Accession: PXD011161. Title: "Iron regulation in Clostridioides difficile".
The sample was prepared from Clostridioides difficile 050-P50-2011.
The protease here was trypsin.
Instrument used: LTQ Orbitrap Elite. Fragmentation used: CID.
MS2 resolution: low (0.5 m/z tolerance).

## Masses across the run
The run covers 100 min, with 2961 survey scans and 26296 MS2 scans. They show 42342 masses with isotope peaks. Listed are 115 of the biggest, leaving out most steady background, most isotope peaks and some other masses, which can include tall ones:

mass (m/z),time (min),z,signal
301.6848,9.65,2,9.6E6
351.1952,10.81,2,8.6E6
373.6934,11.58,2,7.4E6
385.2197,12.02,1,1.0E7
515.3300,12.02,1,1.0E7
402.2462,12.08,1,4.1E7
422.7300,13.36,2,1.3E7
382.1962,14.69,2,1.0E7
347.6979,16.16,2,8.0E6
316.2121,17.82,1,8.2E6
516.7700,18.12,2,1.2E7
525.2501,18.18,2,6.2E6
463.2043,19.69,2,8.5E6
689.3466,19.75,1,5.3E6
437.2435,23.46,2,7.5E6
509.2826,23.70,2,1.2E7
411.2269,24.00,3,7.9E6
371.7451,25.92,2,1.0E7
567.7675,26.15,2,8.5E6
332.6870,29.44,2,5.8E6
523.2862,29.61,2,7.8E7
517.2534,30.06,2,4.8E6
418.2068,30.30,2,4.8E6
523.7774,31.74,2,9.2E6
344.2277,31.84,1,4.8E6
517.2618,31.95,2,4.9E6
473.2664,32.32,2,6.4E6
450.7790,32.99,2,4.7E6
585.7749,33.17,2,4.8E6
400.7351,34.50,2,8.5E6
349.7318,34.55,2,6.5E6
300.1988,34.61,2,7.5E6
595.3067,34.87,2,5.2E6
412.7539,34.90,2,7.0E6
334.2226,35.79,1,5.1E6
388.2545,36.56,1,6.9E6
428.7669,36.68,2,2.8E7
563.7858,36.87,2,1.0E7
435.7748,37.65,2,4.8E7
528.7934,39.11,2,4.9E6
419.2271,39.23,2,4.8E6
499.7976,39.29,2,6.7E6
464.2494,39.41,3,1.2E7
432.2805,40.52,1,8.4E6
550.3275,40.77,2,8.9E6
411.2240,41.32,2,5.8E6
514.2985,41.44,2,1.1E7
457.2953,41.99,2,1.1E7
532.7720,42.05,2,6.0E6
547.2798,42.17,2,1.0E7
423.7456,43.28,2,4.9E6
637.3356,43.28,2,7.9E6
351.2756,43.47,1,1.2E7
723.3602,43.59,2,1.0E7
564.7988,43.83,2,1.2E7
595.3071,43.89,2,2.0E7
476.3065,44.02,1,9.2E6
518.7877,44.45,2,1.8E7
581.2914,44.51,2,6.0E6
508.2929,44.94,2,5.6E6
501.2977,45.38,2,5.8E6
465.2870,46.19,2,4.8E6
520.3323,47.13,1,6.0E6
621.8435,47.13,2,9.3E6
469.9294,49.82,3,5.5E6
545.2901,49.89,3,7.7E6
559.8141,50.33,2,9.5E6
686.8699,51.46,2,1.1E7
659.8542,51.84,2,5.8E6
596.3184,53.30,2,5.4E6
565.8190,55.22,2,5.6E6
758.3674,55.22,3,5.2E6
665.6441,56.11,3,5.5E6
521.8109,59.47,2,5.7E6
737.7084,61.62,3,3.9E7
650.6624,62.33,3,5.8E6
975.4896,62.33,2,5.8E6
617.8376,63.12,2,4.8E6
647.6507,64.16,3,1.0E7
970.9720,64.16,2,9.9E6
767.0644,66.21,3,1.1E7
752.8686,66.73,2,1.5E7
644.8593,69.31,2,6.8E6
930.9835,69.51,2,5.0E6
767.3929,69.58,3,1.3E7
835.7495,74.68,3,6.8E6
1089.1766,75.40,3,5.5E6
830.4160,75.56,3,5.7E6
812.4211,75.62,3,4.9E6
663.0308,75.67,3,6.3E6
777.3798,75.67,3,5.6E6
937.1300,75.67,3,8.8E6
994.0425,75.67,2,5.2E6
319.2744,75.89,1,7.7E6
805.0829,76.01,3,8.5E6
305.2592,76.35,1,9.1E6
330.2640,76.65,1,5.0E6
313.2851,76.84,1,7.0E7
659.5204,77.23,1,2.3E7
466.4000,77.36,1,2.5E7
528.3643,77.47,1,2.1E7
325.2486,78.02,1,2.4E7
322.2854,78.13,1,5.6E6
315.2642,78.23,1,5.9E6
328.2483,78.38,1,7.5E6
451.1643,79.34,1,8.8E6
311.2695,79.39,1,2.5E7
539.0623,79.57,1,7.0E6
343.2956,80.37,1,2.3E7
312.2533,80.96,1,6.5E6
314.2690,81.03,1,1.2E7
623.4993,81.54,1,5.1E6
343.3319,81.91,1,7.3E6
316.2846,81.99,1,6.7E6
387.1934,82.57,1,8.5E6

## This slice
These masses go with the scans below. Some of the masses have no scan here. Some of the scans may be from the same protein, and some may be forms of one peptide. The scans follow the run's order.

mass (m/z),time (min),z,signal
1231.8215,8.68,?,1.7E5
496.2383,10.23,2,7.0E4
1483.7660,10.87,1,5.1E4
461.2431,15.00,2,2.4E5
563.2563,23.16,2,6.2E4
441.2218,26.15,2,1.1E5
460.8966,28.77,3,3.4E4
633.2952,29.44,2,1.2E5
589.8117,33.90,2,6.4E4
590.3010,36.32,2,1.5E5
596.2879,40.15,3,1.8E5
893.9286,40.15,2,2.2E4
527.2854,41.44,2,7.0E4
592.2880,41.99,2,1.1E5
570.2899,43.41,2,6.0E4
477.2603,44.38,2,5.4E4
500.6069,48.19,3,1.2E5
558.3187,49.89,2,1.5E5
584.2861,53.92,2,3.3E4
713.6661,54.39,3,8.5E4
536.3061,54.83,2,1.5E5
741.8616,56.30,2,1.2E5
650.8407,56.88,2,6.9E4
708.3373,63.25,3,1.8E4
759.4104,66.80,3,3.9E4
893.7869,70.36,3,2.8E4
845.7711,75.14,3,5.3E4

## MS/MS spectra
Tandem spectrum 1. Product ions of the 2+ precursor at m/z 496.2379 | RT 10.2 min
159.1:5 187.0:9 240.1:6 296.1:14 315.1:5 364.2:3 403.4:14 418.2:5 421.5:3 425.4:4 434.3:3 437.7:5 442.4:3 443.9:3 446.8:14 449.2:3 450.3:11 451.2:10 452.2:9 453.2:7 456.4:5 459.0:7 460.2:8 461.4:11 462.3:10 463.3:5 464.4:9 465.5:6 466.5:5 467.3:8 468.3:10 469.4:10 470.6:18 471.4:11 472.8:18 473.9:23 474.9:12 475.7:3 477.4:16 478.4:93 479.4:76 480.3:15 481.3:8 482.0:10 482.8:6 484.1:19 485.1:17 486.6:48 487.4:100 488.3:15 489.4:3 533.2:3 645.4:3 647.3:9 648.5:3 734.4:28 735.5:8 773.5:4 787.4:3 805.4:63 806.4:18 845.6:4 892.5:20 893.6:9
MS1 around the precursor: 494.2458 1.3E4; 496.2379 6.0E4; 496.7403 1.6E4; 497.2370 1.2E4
Ions assigned: 418.2 y4, 533.2 y5 +D, 647.3 y6 +N, 734.4 y7 +S, 805.4 y8 +A, 403.4 y8++, 892.5 y9 +S, 446.8 y9++, 187.0 b2 +VS, 645.4 b7, 787.4 y8-H2O, 240.1 b3-H2O, 159.1 a2, 487.4 parent-H2O++, 735.5 y7 M+1, 806.4 y8 M+1, 893.6 y9 M+1
Ranked matches:
1) VSASNDAAEK, probability 99%
Protein: UPF0597 protein CD630_32320 (CD630_32320, Q17ZX7)

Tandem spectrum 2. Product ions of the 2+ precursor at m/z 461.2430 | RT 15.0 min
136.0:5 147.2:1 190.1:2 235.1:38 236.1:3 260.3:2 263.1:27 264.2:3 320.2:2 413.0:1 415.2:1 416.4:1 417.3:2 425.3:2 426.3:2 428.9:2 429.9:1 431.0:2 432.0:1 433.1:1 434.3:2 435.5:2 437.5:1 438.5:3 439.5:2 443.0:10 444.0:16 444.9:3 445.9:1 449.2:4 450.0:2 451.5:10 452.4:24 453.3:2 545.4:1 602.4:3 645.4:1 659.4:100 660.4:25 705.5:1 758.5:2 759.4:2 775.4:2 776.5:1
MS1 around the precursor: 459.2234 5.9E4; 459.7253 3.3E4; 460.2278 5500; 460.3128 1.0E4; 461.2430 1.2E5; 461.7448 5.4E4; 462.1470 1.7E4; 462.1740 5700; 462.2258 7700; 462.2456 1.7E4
Ions assigned: 602.4 y6, 659.4 y7 +G, 758.5 y8 +V, 263.1 b2 +YV, 775.4 b8, 235.1 a2, 452.4 parent-H2O++, 660.4 y7 M+1, 776.5 b8 M+1
Ranked matches:
1) YVGGGNVQK, probability 99%
Protein: D-alanyl-D-alanine carboxypeptidase (KRM00_002090, A0AAN5VLM0)

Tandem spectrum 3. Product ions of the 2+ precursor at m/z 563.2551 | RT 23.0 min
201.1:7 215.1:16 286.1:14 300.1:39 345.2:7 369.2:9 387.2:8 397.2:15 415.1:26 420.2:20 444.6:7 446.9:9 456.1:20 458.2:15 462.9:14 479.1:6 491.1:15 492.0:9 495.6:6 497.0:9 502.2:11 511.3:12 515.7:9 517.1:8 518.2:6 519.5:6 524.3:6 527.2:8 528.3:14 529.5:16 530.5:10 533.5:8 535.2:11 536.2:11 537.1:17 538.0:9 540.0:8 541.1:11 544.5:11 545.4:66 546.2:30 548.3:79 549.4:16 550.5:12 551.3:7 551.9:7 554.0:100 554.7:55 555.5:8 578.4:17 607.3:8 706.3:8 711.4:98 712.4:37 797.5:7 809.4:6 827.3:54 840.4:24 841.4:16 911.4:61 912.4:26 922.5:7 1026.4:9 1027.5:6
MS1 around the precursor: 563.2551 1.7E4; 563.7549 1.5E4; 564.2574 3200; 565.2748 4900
Ions assigned: 420.2 y4, 491.1 y5 +A, 548.3 y6 +G, 711.4 y7 +Y, 840.4 y8 +E, 911.4 y9 +A, 456.1 y9++, 1026.4 y10 +D, 215.1 b2 +VD, 286.1 b3 +A, 415.1 b4 +E, 578.4 b5 +Y, 706.3 b7 +GA, 922.5 b9 +TD, 397.2 b4-H2O, 387.2 a4, 607.3 a6, 554.0 parent-H2O++, 549.4 y6 M+1, 712.4 y7 M+1, 841.4 y8 M+1, 912.4 y9 M+1, 1027.5 y10 M+1
Ranked matches:
1) VDAEYGATDGK, probability 99%
Protein: Rubrerythrin (Rr) (rbr3A_2, A0AAX3GX55)

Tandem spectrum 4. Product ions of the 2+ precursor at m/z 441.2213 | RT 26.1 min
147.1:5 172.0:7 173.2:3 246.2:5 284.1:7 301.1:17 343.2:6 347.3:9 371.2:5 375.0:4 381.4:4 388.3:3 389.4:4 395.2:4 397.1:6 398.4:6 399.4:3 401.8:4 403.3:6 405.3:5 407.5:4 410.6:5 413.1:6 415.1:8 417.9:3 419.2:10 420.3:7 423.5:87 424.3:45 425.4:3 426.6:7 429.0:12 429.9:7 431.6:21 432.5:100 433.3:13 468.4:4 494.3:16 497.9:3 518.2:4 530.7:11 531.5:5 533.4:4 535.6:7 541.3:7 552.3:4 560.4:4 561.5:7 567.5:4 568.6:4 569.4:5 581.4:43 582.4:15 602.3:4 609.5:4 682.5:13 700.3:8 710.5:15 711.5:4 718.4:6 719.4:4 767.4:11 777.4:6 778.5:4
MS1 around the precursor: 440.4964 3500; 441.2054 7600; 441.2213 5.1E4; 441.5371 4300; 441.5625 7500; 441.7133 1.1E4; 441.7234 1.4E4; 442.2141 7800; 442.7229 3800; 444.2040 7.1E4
Ions assigned: 147.1 y1 +K, 246.2 y2 +V, 347.3 y3 +T, 494.3 y4 +F, 581.4 y5 +S, 710.5 y6 +E, 767.4 y7 +G, 172.0 b2 +NG, 301.1 b3 +E, 388.3 b4 +S, 284.1 b3-NH3, 371.2 b4-NH3, 518.2 b5-NH3, 718.4 b7-NH3, 432.5 parent-H2O++, 582.4 y5 M+1, 711.5 y6 M+1
Ranked matches:
1) NGESFTVK, probability 99%
Protein: D-alanyl-D-alanine carboxypeptidase (KRM00_002090, A0AAN5VLM0)

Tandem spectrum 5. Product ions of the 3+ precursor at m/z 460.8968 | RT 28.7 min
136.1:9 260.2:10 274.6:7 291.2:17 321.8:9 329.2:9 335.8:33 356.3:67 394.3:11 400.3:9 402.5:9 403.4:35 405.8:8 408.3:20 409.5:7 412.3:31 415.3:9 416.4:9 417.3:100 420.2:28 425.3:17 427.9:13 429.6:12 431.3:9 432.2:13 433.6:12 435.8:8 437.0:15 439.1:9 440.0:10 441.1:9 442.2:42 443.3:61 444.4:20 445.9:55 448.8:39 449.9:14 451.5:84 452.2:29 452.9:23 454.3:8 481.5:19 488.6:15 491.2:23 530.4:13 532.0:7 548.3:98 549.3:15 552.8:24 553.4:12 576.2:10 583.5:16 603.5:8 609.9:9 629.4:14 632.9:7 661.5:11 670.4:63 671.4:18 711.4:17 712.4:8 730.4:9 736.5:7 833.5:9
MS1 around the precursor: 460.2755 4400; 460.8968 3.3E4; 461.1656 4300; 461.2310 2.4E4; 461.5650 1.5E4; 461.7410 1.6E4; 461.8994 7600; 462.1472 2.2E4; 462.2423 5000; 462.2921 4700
Relative to scan 3, this peptide measures about 255.17 Da heavier. The peaks in common include scan 3's y4, y5, y6 and y7. Shifted by that mass: scan 3's b4 to 670.4 (b6 here), b5 to 833.5 (b7 here).
Ions assigned: 420.2 y4, 491.2 y5 +A, 548.3 y6 +G, 274.6 y6++, 711.4 y7 +Y, 356.3 y7++, 670.4 b6, 335.8 b6++, 833.5 b7 +Y, 417.3 b7++, 445.9 b8++ +G, 481.5 b9++ +A, 532.0 b10++ +T, 408.3 b7-H2O++, 437.0 b8-H2O++, 136.1 immonium Y, 549.3 y6 M+1, 671.4 b6 M+1, 712.4 y7 M+1
Ranked matches:
1) VRVDAEYGATDGK, probability 90%
Protein: Rubrerythrin (Rr) (rbr3A_2, A0AAX3GX55)

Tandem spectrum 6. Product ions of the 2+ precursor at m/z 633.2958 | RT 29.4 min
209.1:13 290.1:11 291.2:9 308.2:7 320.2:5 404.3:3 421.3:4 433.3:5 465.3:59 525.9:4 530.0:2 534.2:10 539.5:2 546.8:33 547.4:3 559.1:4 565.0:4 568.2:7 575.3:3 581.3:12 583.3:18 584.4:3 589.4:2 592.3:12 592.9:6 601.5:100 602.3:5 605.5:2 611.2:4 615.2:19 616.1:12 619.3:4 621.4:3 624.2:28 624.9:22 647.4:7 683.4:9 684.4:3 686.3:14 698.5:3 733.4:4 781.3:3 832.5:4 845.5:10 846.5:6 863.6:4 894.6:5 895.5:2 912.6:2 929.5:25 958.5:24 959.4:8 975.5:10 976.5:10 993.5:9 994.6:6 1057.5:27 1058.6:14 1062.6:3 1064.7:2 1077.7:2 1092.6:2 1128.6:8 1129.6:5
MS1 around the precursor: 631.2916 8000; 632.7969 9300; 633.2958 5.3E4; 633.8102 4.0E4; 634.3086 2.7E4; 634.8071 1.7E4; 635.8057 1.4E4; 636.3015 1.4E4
Ions assigned: 291.2 y3 +SGK, 583.3 y5 +YE, 698.5 y6 +D, 845.5 y7 +M[Oxidation], 958.5 y8 +L, 1057.5 y9 +V, 1128.6 y10 +A, 209.1 b2 +HA, 308.2 b3 +V, 421.3 b4 +L, 683.4 b6 +M[Oxidation]D, 975.5 b8 +YE, 1062.6 b9 +S, 290.1 b3-H2O, 624.2 parent-H2O++, 584.4 y5 M+1, 684.4 b6 M+1, 959.4 y8 M+1, 1058.6 y9 M+1, 1129.6 y10 M+1
Ranked matches:
1) HAVLM[Oxidation]DYESGK, probability 99%
Protein: D-alanyl-D-alanine carboxypeptidase (KRM00_002090, A0AAN5VLM0)

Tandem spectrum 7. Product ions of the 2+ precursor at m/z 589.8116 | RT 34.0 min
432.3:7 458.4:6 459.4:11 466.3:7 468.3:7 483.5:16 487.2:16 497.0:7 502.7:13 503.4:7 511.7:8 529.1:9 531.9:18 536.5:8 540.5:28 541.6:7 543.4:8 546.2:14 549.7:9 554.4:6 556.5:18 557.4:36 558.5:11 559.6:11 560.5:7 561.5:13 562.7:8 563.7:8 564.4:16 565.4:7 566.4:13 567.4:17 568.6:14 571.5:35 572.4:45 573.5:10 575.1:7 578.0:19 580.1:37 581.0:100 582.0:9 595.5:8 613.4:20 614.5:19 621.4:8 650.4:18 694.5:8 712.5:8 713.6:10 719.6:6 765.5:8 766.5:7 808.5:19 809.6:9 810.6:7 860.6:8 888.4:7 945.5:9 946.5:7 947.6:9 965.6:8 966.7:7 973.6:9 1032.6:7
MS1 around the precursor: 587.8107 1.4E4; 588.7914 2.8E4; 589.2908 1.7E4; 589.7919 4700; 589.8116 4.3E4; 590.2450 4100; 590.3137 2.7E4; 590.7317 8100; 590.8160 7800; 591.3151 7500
Ions assigned: 432.3 y4, 694.5 y6 +VY, 808.5 y7 +N, 511.7 y9++ +TL, 540.5 y10++ +G, 1032.6 b10, 468.3 b5-NH3, 566.4 b6-H2O, 581.0 parent-H2O++, 809.6 y7 M+1
Ranked matches:
1) VGTLNVYNNGK, probability 99%
Protein: D-alanyl-D-alanine carboxypeptidase (KRM00_002090, A0AAN5VLM0)

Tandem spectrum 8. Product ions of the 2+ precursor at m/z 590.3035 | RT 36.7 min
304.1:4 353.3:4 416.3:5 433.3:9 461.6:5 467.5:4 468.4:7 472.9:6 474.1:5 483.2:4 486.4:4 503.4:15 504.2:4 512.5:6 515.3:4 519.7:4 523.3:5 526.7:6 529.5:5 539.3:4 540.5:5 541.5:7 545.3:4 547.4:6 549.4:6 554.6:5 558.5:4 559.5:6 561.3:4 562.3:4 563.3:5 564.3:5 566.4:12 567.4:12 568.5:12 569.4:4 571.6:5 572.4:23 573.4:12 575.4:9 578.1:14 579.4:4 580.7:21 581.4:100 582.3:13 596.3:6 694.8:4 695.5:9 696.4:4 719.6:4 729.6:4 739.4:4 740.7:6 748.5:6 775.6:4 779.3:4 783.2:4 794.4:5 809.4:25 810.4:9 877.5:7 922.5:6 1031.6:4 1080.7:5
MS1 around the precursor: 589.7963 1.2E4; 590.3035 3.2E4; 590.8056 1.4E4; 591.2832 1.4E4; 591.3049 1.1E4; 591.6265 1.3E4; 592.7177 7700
Ions assigned: 433.3 y4, 596.3 y5 +Y, 695.5 y6 +V, 809.4 y7 +N, 922.5 y8 +L, 1080.7 y10 +GT, 416.3 y4-NH3, 579.4 y5-NH3, 503.4 y9-H2O++, 353.3 b4-H2O, 468.4 b5-NH3, 566.4 b6-H2O, 567.4 b6-NH3, 581.4 parent-H2O++, 696.4 y6 M+1, 810.4 y7 M+1
Ranked matches:
1) VGTLNVYNN[Deamidated]GK, probability 80%
2) VGTLNVYN[Deamidated]NGK, probability 15%
These differ only in where the modification sits.
Protein: D-alanyl-D-alanine carboxypeptidase (KRM00_002090, A0AAN5VLM0)

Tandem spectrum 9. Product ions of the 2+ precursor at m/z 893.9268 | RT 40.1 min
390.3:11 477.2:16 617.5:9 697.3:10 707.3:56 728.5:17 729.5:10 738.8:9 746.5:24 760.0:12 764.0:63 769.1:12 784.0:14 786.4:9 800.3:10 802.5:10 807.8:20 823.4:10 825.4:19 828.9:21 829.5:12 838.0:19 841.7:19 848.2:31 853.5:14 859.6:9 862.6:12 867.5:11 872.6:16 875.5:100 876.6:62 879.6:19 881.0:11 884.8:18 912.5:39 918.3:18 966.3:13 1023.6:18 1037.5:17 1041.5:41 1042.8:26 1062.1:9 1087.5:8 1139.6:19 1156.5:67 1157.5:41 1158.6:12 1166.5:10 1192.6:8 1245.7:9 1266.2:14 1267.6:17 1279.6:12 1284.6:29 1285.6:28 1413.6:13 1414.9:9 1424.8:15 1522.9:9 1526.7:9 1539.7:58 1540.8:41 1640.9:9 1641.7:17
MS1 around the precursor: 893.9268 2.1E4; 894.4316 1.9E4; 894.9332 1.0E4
Ions assigned: 697.3 y6, 825.4 y7 +Q, 912.5 y8 +S, 1041.5 y9 +E, 1156.5 y10 +D, 1284.6 y11 +K, 1413.6 y12 +E, 707.3 y12++, 1526.7 y13 +L, 764.0 y13++, 746.5 b6, 875.5 b7 +E, 1424.8 b12, 1539.7 b13 +D, 1640.9 b14 +T, 1267.6 y11-NH3, 728.5 b6-H2O, 884.8 parent-H2O++, 876.6 b7 M+1, 1157.5 y10 M+1, 1285.6 y11 M+1, 1540.8 b13 M+1
Ranked matches:
1) IFLEKDESQGNYDTK, probability 99%
Protein: D-alanyl-D-alanine carboxypeptidase (KRM00_002090, A0AAN5VLM0)

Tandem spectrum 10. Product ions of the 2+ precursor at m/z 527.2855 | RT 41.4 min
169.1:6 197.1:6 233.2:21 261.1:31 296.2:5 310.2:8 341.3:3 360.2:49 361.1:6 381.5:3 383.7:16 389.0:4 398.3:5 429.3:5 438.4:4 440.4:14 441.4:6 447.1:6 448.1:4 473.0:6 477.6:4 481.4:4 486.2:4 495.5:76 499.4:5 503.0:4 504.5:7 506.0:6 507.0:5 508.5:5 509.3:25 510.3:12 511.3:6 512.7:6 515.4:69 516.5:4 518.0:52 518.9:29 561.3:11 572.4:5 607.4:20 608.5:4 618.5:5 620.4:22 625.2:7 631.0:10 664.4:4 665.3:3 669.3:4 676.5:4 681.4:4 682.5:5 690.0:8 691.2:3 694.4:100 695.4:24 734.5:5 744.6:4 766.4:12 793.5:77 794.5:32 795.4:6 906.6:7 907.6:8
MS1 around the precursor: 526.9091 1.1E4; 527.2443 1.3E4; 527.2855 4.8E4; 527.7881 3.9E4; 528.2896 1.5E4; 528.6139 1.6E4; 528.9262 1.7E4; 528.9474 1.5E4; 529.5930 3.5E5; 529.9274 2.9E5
Ions assigned: 310.2 y2 +YK, 510.3 y4 +SI, 607.4 y5 +P, 694.4 y6 +S, 793.5 y7 +V, 906.6 y8 +L, 261.1 b2 +M[Oxidation]L, 360.2 b3 +V, 429.3 b4-H2O, 233.2 a2, 518.0 parent-H2O++, 361.1 b3 M+1, 608.5 y5 M+1, 695.4 y6 M+1, 794.5 y7 M+1
Ranked matches:
1) M[Oxidation]LVSPSIYK, probability 99%
Protein: UPF0597 protein CD630_32320 (CD630_32320, Q17ZX7)

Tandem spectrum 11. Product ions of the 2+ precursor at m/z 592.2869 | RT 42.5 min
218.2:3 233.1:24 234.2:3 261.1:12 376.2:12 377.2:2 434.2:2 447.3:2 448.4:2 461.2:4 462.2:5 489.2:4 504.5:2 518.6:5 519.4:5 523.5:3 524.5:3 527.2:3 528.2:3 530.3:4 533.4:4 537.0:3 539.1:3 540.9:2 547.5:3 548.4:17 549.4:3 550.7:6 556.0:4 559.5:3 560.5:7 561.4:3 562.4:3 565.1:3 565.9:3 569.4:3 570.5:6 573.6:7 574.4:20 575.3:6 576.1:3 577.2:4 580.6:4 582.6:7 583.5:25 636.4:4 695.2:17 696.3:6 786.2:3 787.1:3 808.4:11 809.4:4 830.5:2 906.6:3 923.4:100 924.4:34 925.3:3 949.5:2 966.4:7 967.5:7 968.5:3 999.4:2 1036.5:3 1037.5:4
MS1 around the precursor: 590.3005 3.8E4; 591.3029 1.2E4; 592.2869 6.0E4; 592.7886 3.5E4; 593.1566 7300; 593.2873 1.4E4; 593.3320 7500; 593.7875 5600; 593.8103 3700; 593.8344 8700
Ions assigned: 218.2 y2 +AK, 434.2 y4 +SE, 548.4 y5 +N, 695.2 y6 +M[Oxidation], 808.4 y7 +L, 923.4 y8 +D, 1036.5 y9 +I, 261.1 b2 +FI, 376.2 b3 +D, 489.2 b4 +L, 636.4 b5 +M[Oxidation], 966.4 b8 +NSE, 1037.5 b9 +A, 530.3 y5-H2O, 233.1 a2, 461.2 a4, 583.5 parent-H2O++, 377.2 b3 M+1, 549.4 y5 M+1, 696.3 y6 M+1, 924.4 y8 M+1
Ranked matches:
1) FIDLM[Oxidation]NSEAK, probability 99%
Protein: D-alanyl-D-alanine carboxypeptidase (KRM00_002090, A0AAN5VLM0)

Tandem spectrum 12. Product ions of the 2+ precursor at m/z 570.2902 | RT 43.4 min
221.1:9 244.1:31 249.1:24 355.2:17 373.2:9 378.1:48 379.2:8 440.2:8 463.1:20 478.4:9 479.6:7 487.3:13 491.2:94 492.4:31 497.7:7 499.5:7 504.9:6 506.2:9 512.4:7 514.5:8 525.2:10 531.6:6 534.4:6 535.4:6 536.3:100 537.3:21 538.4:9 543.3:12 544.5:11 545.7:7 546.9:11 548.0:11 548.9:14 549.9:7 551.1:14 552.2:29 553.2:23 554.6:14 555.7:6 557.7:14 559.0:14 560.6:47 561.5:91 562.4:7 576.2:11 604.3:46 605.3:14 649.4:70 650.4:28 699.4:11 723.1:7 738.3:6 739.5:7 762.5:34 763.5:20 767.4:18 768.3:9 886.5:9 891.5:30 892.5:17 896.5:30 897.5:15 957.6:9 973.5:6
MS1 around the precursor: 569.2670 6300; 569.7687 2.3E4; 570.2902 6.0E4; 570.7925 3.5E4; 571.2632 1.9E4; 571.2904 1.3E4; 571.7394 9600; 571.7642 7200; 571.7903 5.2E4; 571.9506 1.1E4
Ions assigned: 244.1 y2 +PK, 373.2 y3 +E, 536.3 y4 +Y, 649.4 y5 +I, 762.5 y6 +L, 891.5 y7 +E, 249.1 b2 +[Gln->pyro-Glu]-QH, 378.1 b3 +E, 491.2 b4 +L, 604.3 b5 +I, 767.4 b6 +Y, 896.5 b7 +E, 355.2 y3-H2O, 221.1 a2, 561.5 parent-H2O++, 379.2 b3 M+1, 492.4 b4 M+1, 537.3 y4 M+1, 605.3 b5 M+1, 650.4 y5 M+1, 763.5 y6 M+1, 768.3 b6 M+1, 892.5 y7 M+1, 897.5 b7 M+1
Ranked matches:
1) [Gln->pyro-Glu]-QHELIYEPK, probability 99%
Protein: D-alanyl-D-alanine carboxypeptidase (KRM00_002090, A0AAN5VLM0)

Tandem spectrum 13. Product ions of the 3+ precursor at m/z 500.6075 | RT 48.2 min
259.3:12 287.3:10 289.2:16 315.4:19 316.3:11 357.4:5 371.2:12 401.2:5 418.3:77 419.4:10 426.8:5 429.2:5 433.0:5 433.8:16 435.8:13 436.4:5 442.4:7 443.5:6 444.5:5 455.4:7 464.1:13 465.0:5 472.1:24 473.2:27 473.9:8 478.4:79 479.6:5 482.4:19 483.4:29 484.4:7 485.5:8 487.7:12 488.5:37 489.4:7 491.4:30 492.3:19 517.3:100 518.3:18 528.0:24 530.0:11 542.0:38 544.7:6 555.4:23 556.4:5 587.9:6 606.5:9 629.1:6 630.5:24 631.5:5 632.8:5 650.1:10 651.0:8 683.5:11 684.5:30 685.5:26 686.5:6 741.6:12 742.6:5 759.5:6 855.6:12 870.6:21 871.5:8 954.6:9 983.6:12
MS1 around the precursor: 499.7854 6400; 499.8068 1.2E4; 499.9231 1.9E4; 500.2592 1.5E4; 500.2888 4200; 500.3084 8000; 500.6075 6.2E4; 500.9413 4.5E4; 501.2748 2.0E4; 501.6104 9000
Ions assigned: 289.2 y2 +NR, 418.3 y3 +E, 517.3 y4 +V, 259.3 y4++, 630.5 y5 +I, 759.5 y6 +E, 473.2 y8++ +GE, 530.0 y9++ +L, 442.4 b4, 555.4 b5 +L, 741.6 b7 +GE, 870.6 b8 +E, 983.6 b9 +I, 542.0 b10++ +V, 606.5 b11++ +E, 401.2 y3-NH3, 426.8 b8-H2O++, 483.4 b9-H2O++, 371.2 b7++ or y6-H2O++, 435.8 b8++ or y7-H2O++, 419.4 y3 M+1, 518.3 y4 M+1, 556.4 b5 M+1, 631.5 y5 M+1, 742.6 b7 M+1, 871.5 b8 M+1
Ranked matches:
1) AKELLGEEIVENR, probability 99%
Protein: UPF0597 protein CD630_32320 (CD630_32320, Q17ZX7)

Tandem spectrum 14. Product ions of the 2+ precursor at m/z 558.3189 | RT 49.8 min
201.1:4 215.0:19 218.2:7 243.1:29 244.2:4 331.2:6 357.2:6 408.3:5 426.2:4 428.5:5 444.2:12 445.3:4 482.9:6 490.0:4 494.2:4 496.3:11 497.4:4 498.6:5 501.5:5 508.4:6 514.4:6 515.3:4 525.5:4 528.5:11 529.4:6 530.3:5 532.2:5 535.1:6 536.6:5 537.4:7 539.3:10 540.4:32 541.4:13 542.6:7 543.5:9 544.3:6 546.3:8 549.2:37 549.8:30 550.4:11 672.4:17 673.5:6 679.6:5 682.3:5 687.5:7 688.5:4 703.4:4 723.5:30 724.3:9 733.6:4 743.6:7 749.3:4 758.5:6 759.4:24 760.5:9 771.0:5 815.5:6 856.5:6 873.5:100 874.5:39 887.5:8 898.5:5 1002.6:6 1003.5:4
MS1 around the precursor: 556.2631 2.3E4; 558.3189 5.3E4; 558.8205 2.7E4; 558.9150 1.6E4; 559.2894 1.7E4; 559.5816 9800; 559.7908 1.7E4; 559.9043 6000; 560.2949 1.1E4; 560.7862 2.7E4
Ions assigned: 218.2 y2 +AK, 331.2 y3 +I, 672.4 y6 +IDL, 759.4 y7 +S, 873.5 y8 +N, 1002.6 y9 +E, 243.1 b2 +LE, 357.2 b3 +N, 898.5 b8, 201.1 y2-NH3, 856.5 y8-NH3, 426.2 b4-H2O, 539.3 b5-H2O, 215.0 a2, 444.2 b4 or y4, 549.2 parent-H2O++, 673.5 y6 M+1, 760.5 y7 M+1, 874.5 y8 M+1, 1003.5 y9 M+1
Ranked matches:
1) LENSIDLIAK, probability 99%
Protein: D-alanyl-D-alanine carboxypeptidase (KRM00_002090, A0AAN5VLM0)

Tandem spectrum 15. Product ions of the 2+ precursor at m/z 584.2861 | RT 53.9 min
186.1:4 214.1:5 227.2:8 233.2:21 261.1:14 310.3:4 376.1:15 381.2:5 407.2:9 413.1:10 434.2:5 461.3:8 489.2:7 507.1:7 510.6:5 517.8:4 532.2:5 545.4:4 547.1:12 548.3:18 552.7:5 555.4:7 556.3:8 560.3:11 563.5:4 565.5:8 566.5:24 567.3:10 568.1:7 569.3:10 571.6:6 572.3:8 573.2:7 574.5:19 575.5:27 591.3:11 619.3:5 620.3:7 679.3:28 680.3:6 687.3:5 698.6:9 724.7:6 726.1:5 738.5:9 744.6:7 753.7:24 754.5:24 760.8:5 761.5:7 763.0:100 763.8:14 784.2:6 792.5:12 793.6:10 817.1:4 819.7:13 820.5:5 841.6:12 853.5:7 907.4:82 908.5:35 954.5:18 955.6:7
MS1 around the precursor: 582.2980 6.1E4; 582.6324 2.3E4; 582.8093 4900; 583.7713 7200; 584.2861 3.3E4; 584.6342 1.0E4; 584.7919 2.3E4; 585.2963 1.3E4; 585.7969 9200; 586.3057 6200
Against scan 11, this peptide measures about 16.00 Da lighter. Shared peaks include scan 11's b2, b3, b4, y4 and y5. Moved by the same mass: scan 11's b5 to 620.3, y6 to 679.3, y7 to 792.5, y8 to 907.4.
Ions assigned: 434.2 y4, 548.3 y5 +N, 679.3 y6 +M, 792.5 y7 +L, 907.4 y8 +D, 261.1 b2 +FI, 376.1 b3 +D, 489.2 b4 +L, 620.3 b5 +M, 233.2 a2, 461.3 a4, 575.5 parent-H2O++, 680.3 y6 M+1, 908.5 y8 M+1
Ranked matches:
1) FIDLMNSEAK, probability 90%
Protein: D-alanyl-D-alanine carboxypeptidase (KRM00_002090, A0AAN5VLM0)

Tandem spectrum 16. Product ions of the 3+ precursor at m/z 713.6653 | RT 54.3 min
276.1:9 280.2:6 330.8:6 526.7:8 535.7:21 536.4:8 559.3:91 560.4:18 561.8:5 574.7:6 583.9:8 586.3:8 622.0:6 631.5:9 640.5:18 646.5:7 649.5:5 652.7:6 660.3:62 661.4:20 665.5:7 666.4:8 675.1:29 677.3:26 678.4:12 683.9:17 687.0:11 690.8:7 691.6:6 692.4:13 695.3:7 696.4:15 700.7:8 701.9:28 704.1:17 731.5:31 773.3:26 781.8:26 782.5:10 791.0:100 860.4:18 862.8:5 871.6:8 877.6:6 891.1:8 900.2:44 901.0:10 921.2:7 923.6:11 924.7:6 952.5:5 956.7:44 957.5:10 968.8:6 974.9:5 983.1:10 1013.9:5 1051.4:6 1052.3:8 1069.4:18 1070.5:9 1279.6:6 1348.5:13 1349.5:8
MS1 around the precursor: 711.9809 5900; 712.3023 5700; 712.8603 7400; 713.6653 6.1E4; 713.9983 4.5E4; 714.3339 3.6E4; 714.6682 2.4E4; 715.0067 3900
Ions assigned: 276.1 y2 +TR, 559.3 y5 +PAD, 280.2 y5++, 660.3 y6 +T, 330.8 y6++, 773.3 y7 +I, 860.4 y8 +S, 586.3 y11++ +TPL, 1013.9 y18++, 1069.4 b9, 583.9 b10++ +P, 1279.6 b11 +L, 640.5 b11++, 683.9 b12++ +S, 791.0 b14++ +IT, 983.1 b18++, 1051.4 b9-H2O, 574.7 b10-H2O++, 631.5 b11-H2O++, 731.5 b13-H2O++, 781.8 b14-H2O++, 923.6 b17-H2O++, 535.7 b9++ or y10++, 560.4 y5 M+1, 661.4 y6 M+1, 1070.5 b9 M+1
Ranked matches:
1) IAEDYM[Oxidation]DNTPLSITPADTR, probability 99%
Protein: UPF0597 protein CD630_32320 (CD630_32320, Q17ZX7)

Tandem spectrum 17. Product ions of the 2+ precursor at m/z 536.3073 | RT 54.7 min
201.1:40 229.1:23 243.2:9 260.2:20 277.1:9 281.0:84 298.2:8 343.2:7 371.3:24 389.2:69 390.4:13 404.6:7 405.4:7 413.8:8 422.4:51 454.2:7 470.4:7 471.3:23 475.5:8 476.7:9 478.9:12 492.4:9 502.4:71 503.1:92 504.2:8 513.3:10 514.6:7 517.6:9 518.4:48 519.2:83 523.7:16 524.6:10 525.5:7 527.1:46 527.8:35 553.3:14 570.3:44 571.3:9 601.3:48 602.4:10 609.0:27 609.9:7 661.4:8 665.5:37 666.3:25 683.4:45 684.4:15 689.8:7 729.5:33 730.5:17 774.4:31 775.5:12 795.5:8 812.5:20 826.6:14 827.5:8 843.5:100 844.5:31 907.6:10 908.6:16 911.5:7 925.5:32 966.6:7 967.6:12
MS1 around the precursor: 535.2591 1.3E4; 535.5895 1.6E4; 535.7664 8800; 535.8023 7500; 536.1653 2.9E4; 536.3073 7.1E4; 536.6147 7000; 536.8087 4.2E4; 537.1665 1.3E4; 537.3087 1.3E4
Ions assigned: 260.2 y2 +IK, 389.2 y3 +E, 502.4 y4 +I, 601.3 y5 +V, 729.5 y6 +Q, 843.5 y7 +N, 422.4 y7++, 478.9 y8++ +L, 229.1 b2 +DL, 343.2 b3 +N, 471.3 b4 +Q, 570.3 b5 +V, 683.4 b6 +I, 812.5 b7 +E, 925.5 b8 +I, 243.2 y2-NH3, 371.3 y3-H2O, 454.2 b4-NH3, 553.3 b5-NH3, 907.6 b8-H2O, 201.1 a2, 527.1 parent-H2O++, 390.4 y3 M+1, 571.3 b5 M+1, 602.4 y5 M+1, 684.4 b6 M+1, 730.5 y6 M+1, 844.5 y7 M+1
Ranked matches:
1) DLNQVIEIK, probability 99%
Protein: D-alanyl-D-alanine carboxypeptidase (KRM00_002090, A0AAN5VLM0)

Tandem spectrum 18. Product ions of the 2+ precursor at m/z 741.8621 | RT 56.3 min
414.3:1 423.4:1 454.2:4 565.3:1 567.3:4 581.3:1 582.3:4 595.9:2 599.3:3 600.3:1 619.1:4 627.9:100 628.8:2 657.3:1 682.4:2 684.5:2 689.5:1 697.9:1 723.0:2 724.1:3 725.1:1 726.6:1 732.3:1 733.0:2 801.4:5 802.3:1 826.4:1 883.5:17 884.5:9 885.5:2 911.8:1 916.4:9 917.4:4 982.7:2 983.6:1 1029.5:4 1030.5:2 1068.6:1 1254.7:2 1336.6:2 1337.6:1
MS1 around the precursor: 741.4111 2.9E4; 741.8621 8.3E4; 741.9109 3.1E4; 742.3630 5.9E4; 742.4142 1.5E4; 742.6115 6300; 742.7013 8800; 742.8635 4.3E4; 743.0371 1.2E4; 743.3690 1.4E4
Ions assigned: 657.3 y5, 801.4 y7 +GS, 916.4 y8 +D, 1029.5 y9 +I, 1254.7 y11 +PQ, 627.9 y11++, 454.2 b4, 567.3 b5 +I, 682.4 b6 +D, 826.4 b8 +GS, 1336.6 b12, 619.1 y11-H2O++, 733.0 parent-H2O++, 802.3 y7 M+1, 917.4 y8 M+1, 1030.5 y9 M+1, 1337.6 b12 M+1
Ranked matches:
1) DLPQIDGSSM[Oxidation]YLK, probability 99%
Protein: D-alanyl-D-alanine carboxypeptidase (KRM00_002090, A0AAN5VLM0)

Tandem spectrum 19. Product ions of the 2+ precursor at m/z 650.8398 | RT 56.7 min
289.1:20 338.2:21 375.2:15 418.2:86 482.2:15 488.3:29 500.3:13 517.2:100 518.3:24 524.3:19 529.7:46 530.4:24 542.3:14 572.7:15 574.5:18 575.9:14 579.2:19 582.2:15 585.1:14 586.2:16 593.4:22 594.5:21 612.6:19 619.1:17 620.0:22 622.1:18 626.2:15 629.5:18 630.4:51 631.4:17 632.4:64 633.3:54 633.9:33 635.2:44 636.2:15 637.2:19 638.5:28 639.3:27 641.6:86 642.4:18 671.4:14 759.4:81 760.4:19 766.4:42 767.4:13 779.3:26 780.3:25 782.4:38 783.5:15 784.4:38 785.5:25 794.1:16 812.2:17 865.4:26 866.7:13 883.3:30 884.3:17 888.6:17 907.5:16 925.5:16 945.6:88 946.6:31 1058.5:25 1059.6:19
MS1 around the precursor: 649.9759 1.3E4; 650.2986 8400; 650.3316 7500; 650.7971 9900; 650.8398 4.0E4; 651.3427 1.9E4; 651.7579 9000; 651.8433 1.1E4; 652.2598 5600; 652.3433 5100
Relative to scan 13, this peptide measures about 199.14 Da lighter. Shared peaks include scan 13's y2, y3, y4, y5, y6 and y9++. Moved by the same mass: scan 13's b7 to 542.3 (b5 here), b8 to 671.4 (b6 here), b9 to 784.4 (b7 here).
Ions assigned: 289.1 y2 +NR, 418.2 y3 +E, 517.2 y4 +V, 630.4 y5 +I, 759.4 y6 +E, 945.6 y8 +GE, 1058.5 y9 +L, 529.7 y9++, 542.3 b5, 671.4 b6 +E, 784.4 b7 +I, 500.3 y4-NH3, 338.2 b3-H2O, 524.3 b5-H2O, 766.4 b7-H2O, 865.4 b8-H2O, 641.6 parent-H2O++, 518.3 y4 M+1, 631.4 y5 M+1, 760.4 y6 M+1, 767.4 b7-H2O M+1, 946.6 y8 M+1, 1059.6 y9 M+1
Ranked matches:
1) ELLGEEIVENR, probability 99%
Protein: UPF0597 protein CD630_32320 (CD630_32320, Q17ZX7)

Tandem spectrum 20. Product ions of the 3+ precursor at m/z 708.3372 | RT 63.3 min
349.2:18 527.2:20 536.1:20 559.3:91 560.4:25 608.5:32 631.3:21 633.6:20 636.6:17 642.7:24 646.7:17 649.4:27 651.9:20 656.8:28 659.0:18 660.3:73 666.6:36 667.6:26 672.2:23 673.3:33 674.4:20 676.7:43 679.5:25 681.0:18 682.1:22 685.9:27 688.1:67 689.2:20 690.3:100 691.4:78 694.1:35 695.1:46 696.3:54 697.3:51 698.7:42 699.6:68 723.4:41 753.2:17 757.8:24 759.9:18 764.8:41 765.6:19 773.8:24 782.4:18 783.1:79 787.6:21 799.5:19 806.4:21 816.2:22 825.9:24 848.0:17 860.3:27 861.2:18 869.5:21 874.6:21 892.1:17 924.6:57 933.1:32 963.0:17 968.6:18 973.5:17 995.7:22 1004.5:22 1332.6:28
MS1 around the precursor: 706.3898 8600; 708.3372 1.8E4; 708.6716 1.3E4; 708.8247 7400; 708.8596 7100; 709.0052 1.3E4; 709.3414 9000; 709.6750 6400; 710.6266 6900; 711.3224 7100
Relative to scan 16, the neutral mass is about 15.98 Da lighter. Recurring here: scan 16's y5, y6 and y8. Moved by the same mass, divided by the ion's charge: that scan's b14++ to 783.1.
Ions assigned: 559.3 y5, 660.3 y6 +T, 860.3 y8 +SI, 973.5 y9 +L, 536.1 y10++ +P, 848.0 y15++, 783.1 b14++, 924.6 b17++ +PAD, 723.4 b6 or b13-H2O++, 560.4 y5 M+1, 861.2 y8 M+1
Ranked matches:
1) IAEDYMDNTPLSITPADTR, probability 90%
Protein: UPF0597 protein CD630_32320 (CD630_32320, Q17ZX7)

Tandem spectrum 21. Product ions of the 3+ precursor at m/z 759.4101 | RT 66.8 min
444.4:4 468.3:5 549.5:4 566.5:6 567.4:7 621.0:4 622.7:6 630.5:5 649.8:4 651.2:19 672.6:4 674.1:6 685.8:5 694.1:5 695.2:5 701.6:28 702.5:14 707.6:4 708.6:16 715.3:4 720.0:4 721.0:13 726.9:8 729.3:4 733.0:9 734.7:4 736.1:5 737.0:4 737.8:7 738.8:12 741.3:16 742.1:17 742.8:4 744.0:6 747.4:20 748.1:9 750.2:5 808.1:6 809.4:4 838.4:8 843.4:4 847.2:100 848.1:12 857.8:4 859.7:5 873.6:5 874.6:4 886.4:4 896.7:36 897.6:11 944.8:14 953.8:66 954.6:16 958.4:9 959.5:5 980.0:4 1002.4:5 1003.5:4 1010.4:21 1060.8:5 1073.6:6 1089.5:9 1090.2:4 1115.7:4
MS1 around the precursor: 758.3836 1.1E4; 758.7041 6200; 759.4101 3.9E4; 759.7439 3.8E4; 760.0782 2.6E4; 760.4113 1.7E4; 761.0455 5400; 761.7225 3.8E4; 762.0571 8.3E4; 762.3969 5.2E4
Ions assigned: 444.4 y4, 873.6 y8, 1002.4 y9 +E, 1115.7 y10 +L, 651.2 y12++ +GK, 708.6 y13++ +N[Deamidated], 847.2 y15++ +YN, 896.7 y16++ +V, 953.8 y17++ +N, 1010.4 y18++ +L, 1060.8 y19++ +T, 1089.5 y20++ +G, 747.4 b7, 843.4 b8-H2O, 958.4 b9-H2O
Ranked matches:
1) VGTLNVYNN[Deamidated]GKLENSIDLIAK, probability 85%
2) other, probability 15%
Protein: D-alanyl-D-alanine carboxypeptidase (KRM00_002090, A0AAN5VLM0)

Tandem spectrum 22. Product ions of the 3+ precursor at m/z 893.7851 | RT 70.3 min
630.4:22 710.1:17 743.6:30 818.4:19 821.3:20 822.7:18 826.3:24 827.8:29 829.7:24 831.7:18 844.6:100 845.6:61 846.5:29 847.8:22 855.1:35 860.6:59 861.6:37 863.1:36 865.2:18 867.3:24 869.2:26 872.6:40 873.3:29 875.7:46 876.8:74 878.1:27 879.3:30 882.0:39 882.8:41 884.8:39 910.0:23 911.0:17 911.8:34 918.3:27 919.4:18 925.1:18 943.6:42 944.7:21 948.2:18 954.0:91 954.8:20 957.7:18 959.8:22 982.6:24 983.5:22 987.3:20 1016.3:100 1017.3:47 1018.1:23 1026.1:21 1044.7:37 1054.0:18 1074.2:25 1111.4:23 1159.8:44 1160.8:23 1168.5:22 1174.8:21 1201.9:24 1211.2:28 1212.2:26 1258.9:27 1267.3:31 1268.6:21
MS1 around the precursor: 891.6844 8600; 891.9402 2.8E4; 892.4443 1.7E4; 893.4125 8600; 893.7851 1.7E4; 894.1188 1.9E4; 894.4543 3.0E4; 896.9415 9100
Ions assigned: 630.4 y5, 743.6 y6 +I, 844.6 y7 +T, 943.6 y8 +V, 1159.8 y10 +DT, 918.3 y16++, 982.6 y17++ +E, 1054.0 y19++ +AA, 1111.4 y20++ +D, 1168.5 y21++ +N, 869.2 b17++, 1267.3 b24++, 1044.7 y9 or b11, 944.7 y8 M+1, 1160.8 y10 M+1
Ranked matches:
1) VSASNDAAEKAESLM[Oxidation]DTVTIQELIK, probability 99%
Protein: UPF0597 protein CD630_32320 (CD630_32320, Q17ZX7)

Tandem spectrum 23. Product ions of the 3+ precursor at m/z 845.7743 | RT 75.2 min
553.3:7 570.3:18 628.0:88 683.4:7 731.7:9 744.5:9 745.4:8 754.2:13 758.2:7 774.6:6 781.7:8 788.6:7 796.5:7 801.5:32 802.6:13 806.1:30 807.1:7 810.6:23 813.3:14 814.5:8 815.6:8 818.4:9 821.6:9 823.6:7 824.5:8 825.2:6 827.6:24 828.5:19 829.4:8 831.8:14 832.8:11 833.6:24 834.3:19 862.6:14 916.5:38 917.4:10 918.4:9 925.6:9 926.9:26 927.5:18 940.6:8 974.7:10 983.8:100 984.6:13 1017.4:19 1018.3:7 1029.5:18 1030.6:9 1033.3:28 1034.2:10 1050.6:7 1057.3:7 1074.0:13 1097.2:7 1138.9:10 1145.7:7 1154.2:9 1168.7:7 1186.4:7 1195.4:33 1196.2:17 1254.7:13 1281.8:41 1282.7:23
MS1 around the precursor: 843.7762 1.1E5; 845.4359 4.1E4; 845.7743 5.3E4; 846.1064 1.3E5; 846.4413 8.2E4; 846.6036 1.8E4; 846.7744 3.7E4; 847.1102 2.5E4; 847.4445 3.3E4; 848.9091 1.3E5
Compared with scan 18, the neutral mass is about 1052.59 Da heavier. The peaks in common include scan 18's y7, y8, y9, y11 and y11++.
Ions assigned: 744.5 y6, 801.5 y7 +G, 916.5 y8 +D, 1029.5 y9 +I, 1254.7 y11 +PQ, 628.0 y11++, 806.1 y14++ +KDL, 862.6 y15++ +I, 926.9 y16++ +E, 1033.3 y18++ +VI, 1097.2 y19++ +Q, 1154.2 y20++ +N, 683.4 b6, 925.6 b8 +EI, 1168.7 b10 +KD, 1281.8 b11 +L, 754.2 b13++ +PQ, 810.6 b14++ +I, 1057.3 b19++, 1138.9 b20++ +Y, 1195.4 b21++ +L, 570.3 y4 or b5, 974.7 b18-H2O++ or y17-H2O++, 983.8 y17++ or b18++, 802.6 y7 M+1, 917.4 y8 M+1, 1030.6 y9 M+1, 1282.7 b11 M+1
Ranked matches:
1) DLNQVIEIKDLPQIDGSSM[Oxidation]YLK, probability 99%
Protein: D-alanyl-D-alanine carboxypeptidase (KRM00_002090, A0AAN5VLM0)

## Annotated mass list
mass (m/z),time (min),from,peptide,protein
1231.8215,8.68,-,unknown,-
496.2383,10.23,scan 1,VSASNDAAEK,CD630_32320
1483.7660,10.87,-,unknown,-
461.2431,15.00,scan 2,YVGGGNVQK,D-alanyl-D-alanine carboxypeptidase (A0AAN5VLM0)
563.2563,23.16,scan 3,VDAEYGATDGK,Rubrerythrin (Rr) (A0AAX3GX55)
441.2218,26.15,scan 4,NGESFTVK,D-alanyl-D-alanine carboxypeptidase (A0AAN5VLM0)
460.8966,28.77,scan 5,VRVDAEYGATDGK,Rubrerythrin (Rr) (A0AAX3GX55)
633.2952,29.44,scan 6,HAVLM[Oxidation]DYESGK,D-alanyl-D-alanine carboxypeptidase (A0AAN5VLM0)
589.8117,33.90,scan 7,VGTLNVYNNGK,D-alanyl-D-alanine carboxypeptidase (A0AAN5VLM0)
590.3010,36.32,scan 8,VGTLNVYNN[Deamidated]GK (site uncertain),D-alanyl-D-alanine carboxypeptidase (A0AAN5VLM0)
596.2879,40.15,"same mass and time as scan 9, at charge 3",IFLEKDESQGNYDTK,D-alanyl-D-alanine carboxypeptidase (A0AAN5VLM0)
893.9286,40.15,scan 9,IFLEKDESQGNYDTK,D-alanyl-D-alanine carboxypeptidase (A0AAN5VLM0)
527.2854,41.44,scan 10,M[Oxidation]LVSPSIYK,CD630_32320
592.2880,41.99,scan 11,FIDLM[Oxidation]NSEAK,D-alanyl-D-alanine carboxypeptidase (A0AAN5VLM0)
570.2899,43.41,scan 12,[Gln->pyro-Glu]-QHELIYEPK,D-alanyl-D-alanine carboxypeptidase (A0AAN5VLM0)
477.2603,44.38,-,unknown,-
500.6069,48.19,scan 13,AKELLGEEIVENR,CD630_32320
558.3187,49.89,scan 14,LENSIDLIAK,D-alanyl-D-alanine carboxypeptidase (A0AAN5VLM0)
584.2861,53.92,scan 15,FIDLMNSEAK,D-alanyl-D-alanine carboxypeptidase (A0AAN5VLM0)
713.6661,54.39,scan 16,IAEDYM[Oxidation]DNTPLSITPADTR,CD630_32320
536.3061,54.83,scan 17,DLNQVIEIK,D-alanyl-D-alanine carboxypeptidase (A0AAN5VLM0)
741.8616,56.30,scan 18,DLPQIDGSSM[Oxidation]YLK,D-alanyl-D-alanine carboxypeptidase (A0AAN5VLM0)
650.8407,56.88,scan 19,ELLGEEIVENR,CD630_32320
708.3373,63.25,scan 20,IAEDYMDNTPLSITPADTR,CD630_32320
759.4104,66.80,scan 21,VGTLNVYNN[Deamidated]GKLENSIDLIAK,D-alanyl-D-alanine carboxypeptidase (A0AAN5VLM0)
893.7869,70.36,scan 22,VSASNDAAEKAESLM[Oxidation]DTVTIQELIK,CD630_32320
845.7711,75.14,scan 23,DLNQVIEIKDLPQIDGSSM[Oxidation]YLK,D-alanyl-D-alanine carboxypeptidase (A0AAN5VLM0)

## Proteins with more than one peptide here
- Scans 1, 10, 13, 16, 19, 20 and 22: 6 peptides of UPF0597 protein CD630_32320 (CD630_32320, Q17ZX7). These scans cover residues 27-48, 93-111 and 155-179 of its 427 residues.
- Scans 2, 4, 6, 7, 8, 9, 11, 12, 14, 15, 17, 18, 21 and 23: 12 peptides of D-alanyl-D-alanine carboxypeptidase (KRM00_002090, A0AAN5VLM0). These scans cover residues 37-47, 78-107, 128-146, 311-319, 324-338 and 354-374 of its 429 residues.
- Scans 3 and 5: 2 peptides of Rubrerythrin (Rr) (rbr3A_2, A0AAX3GX55). These scans cover residues 126-138 of its 181 residues.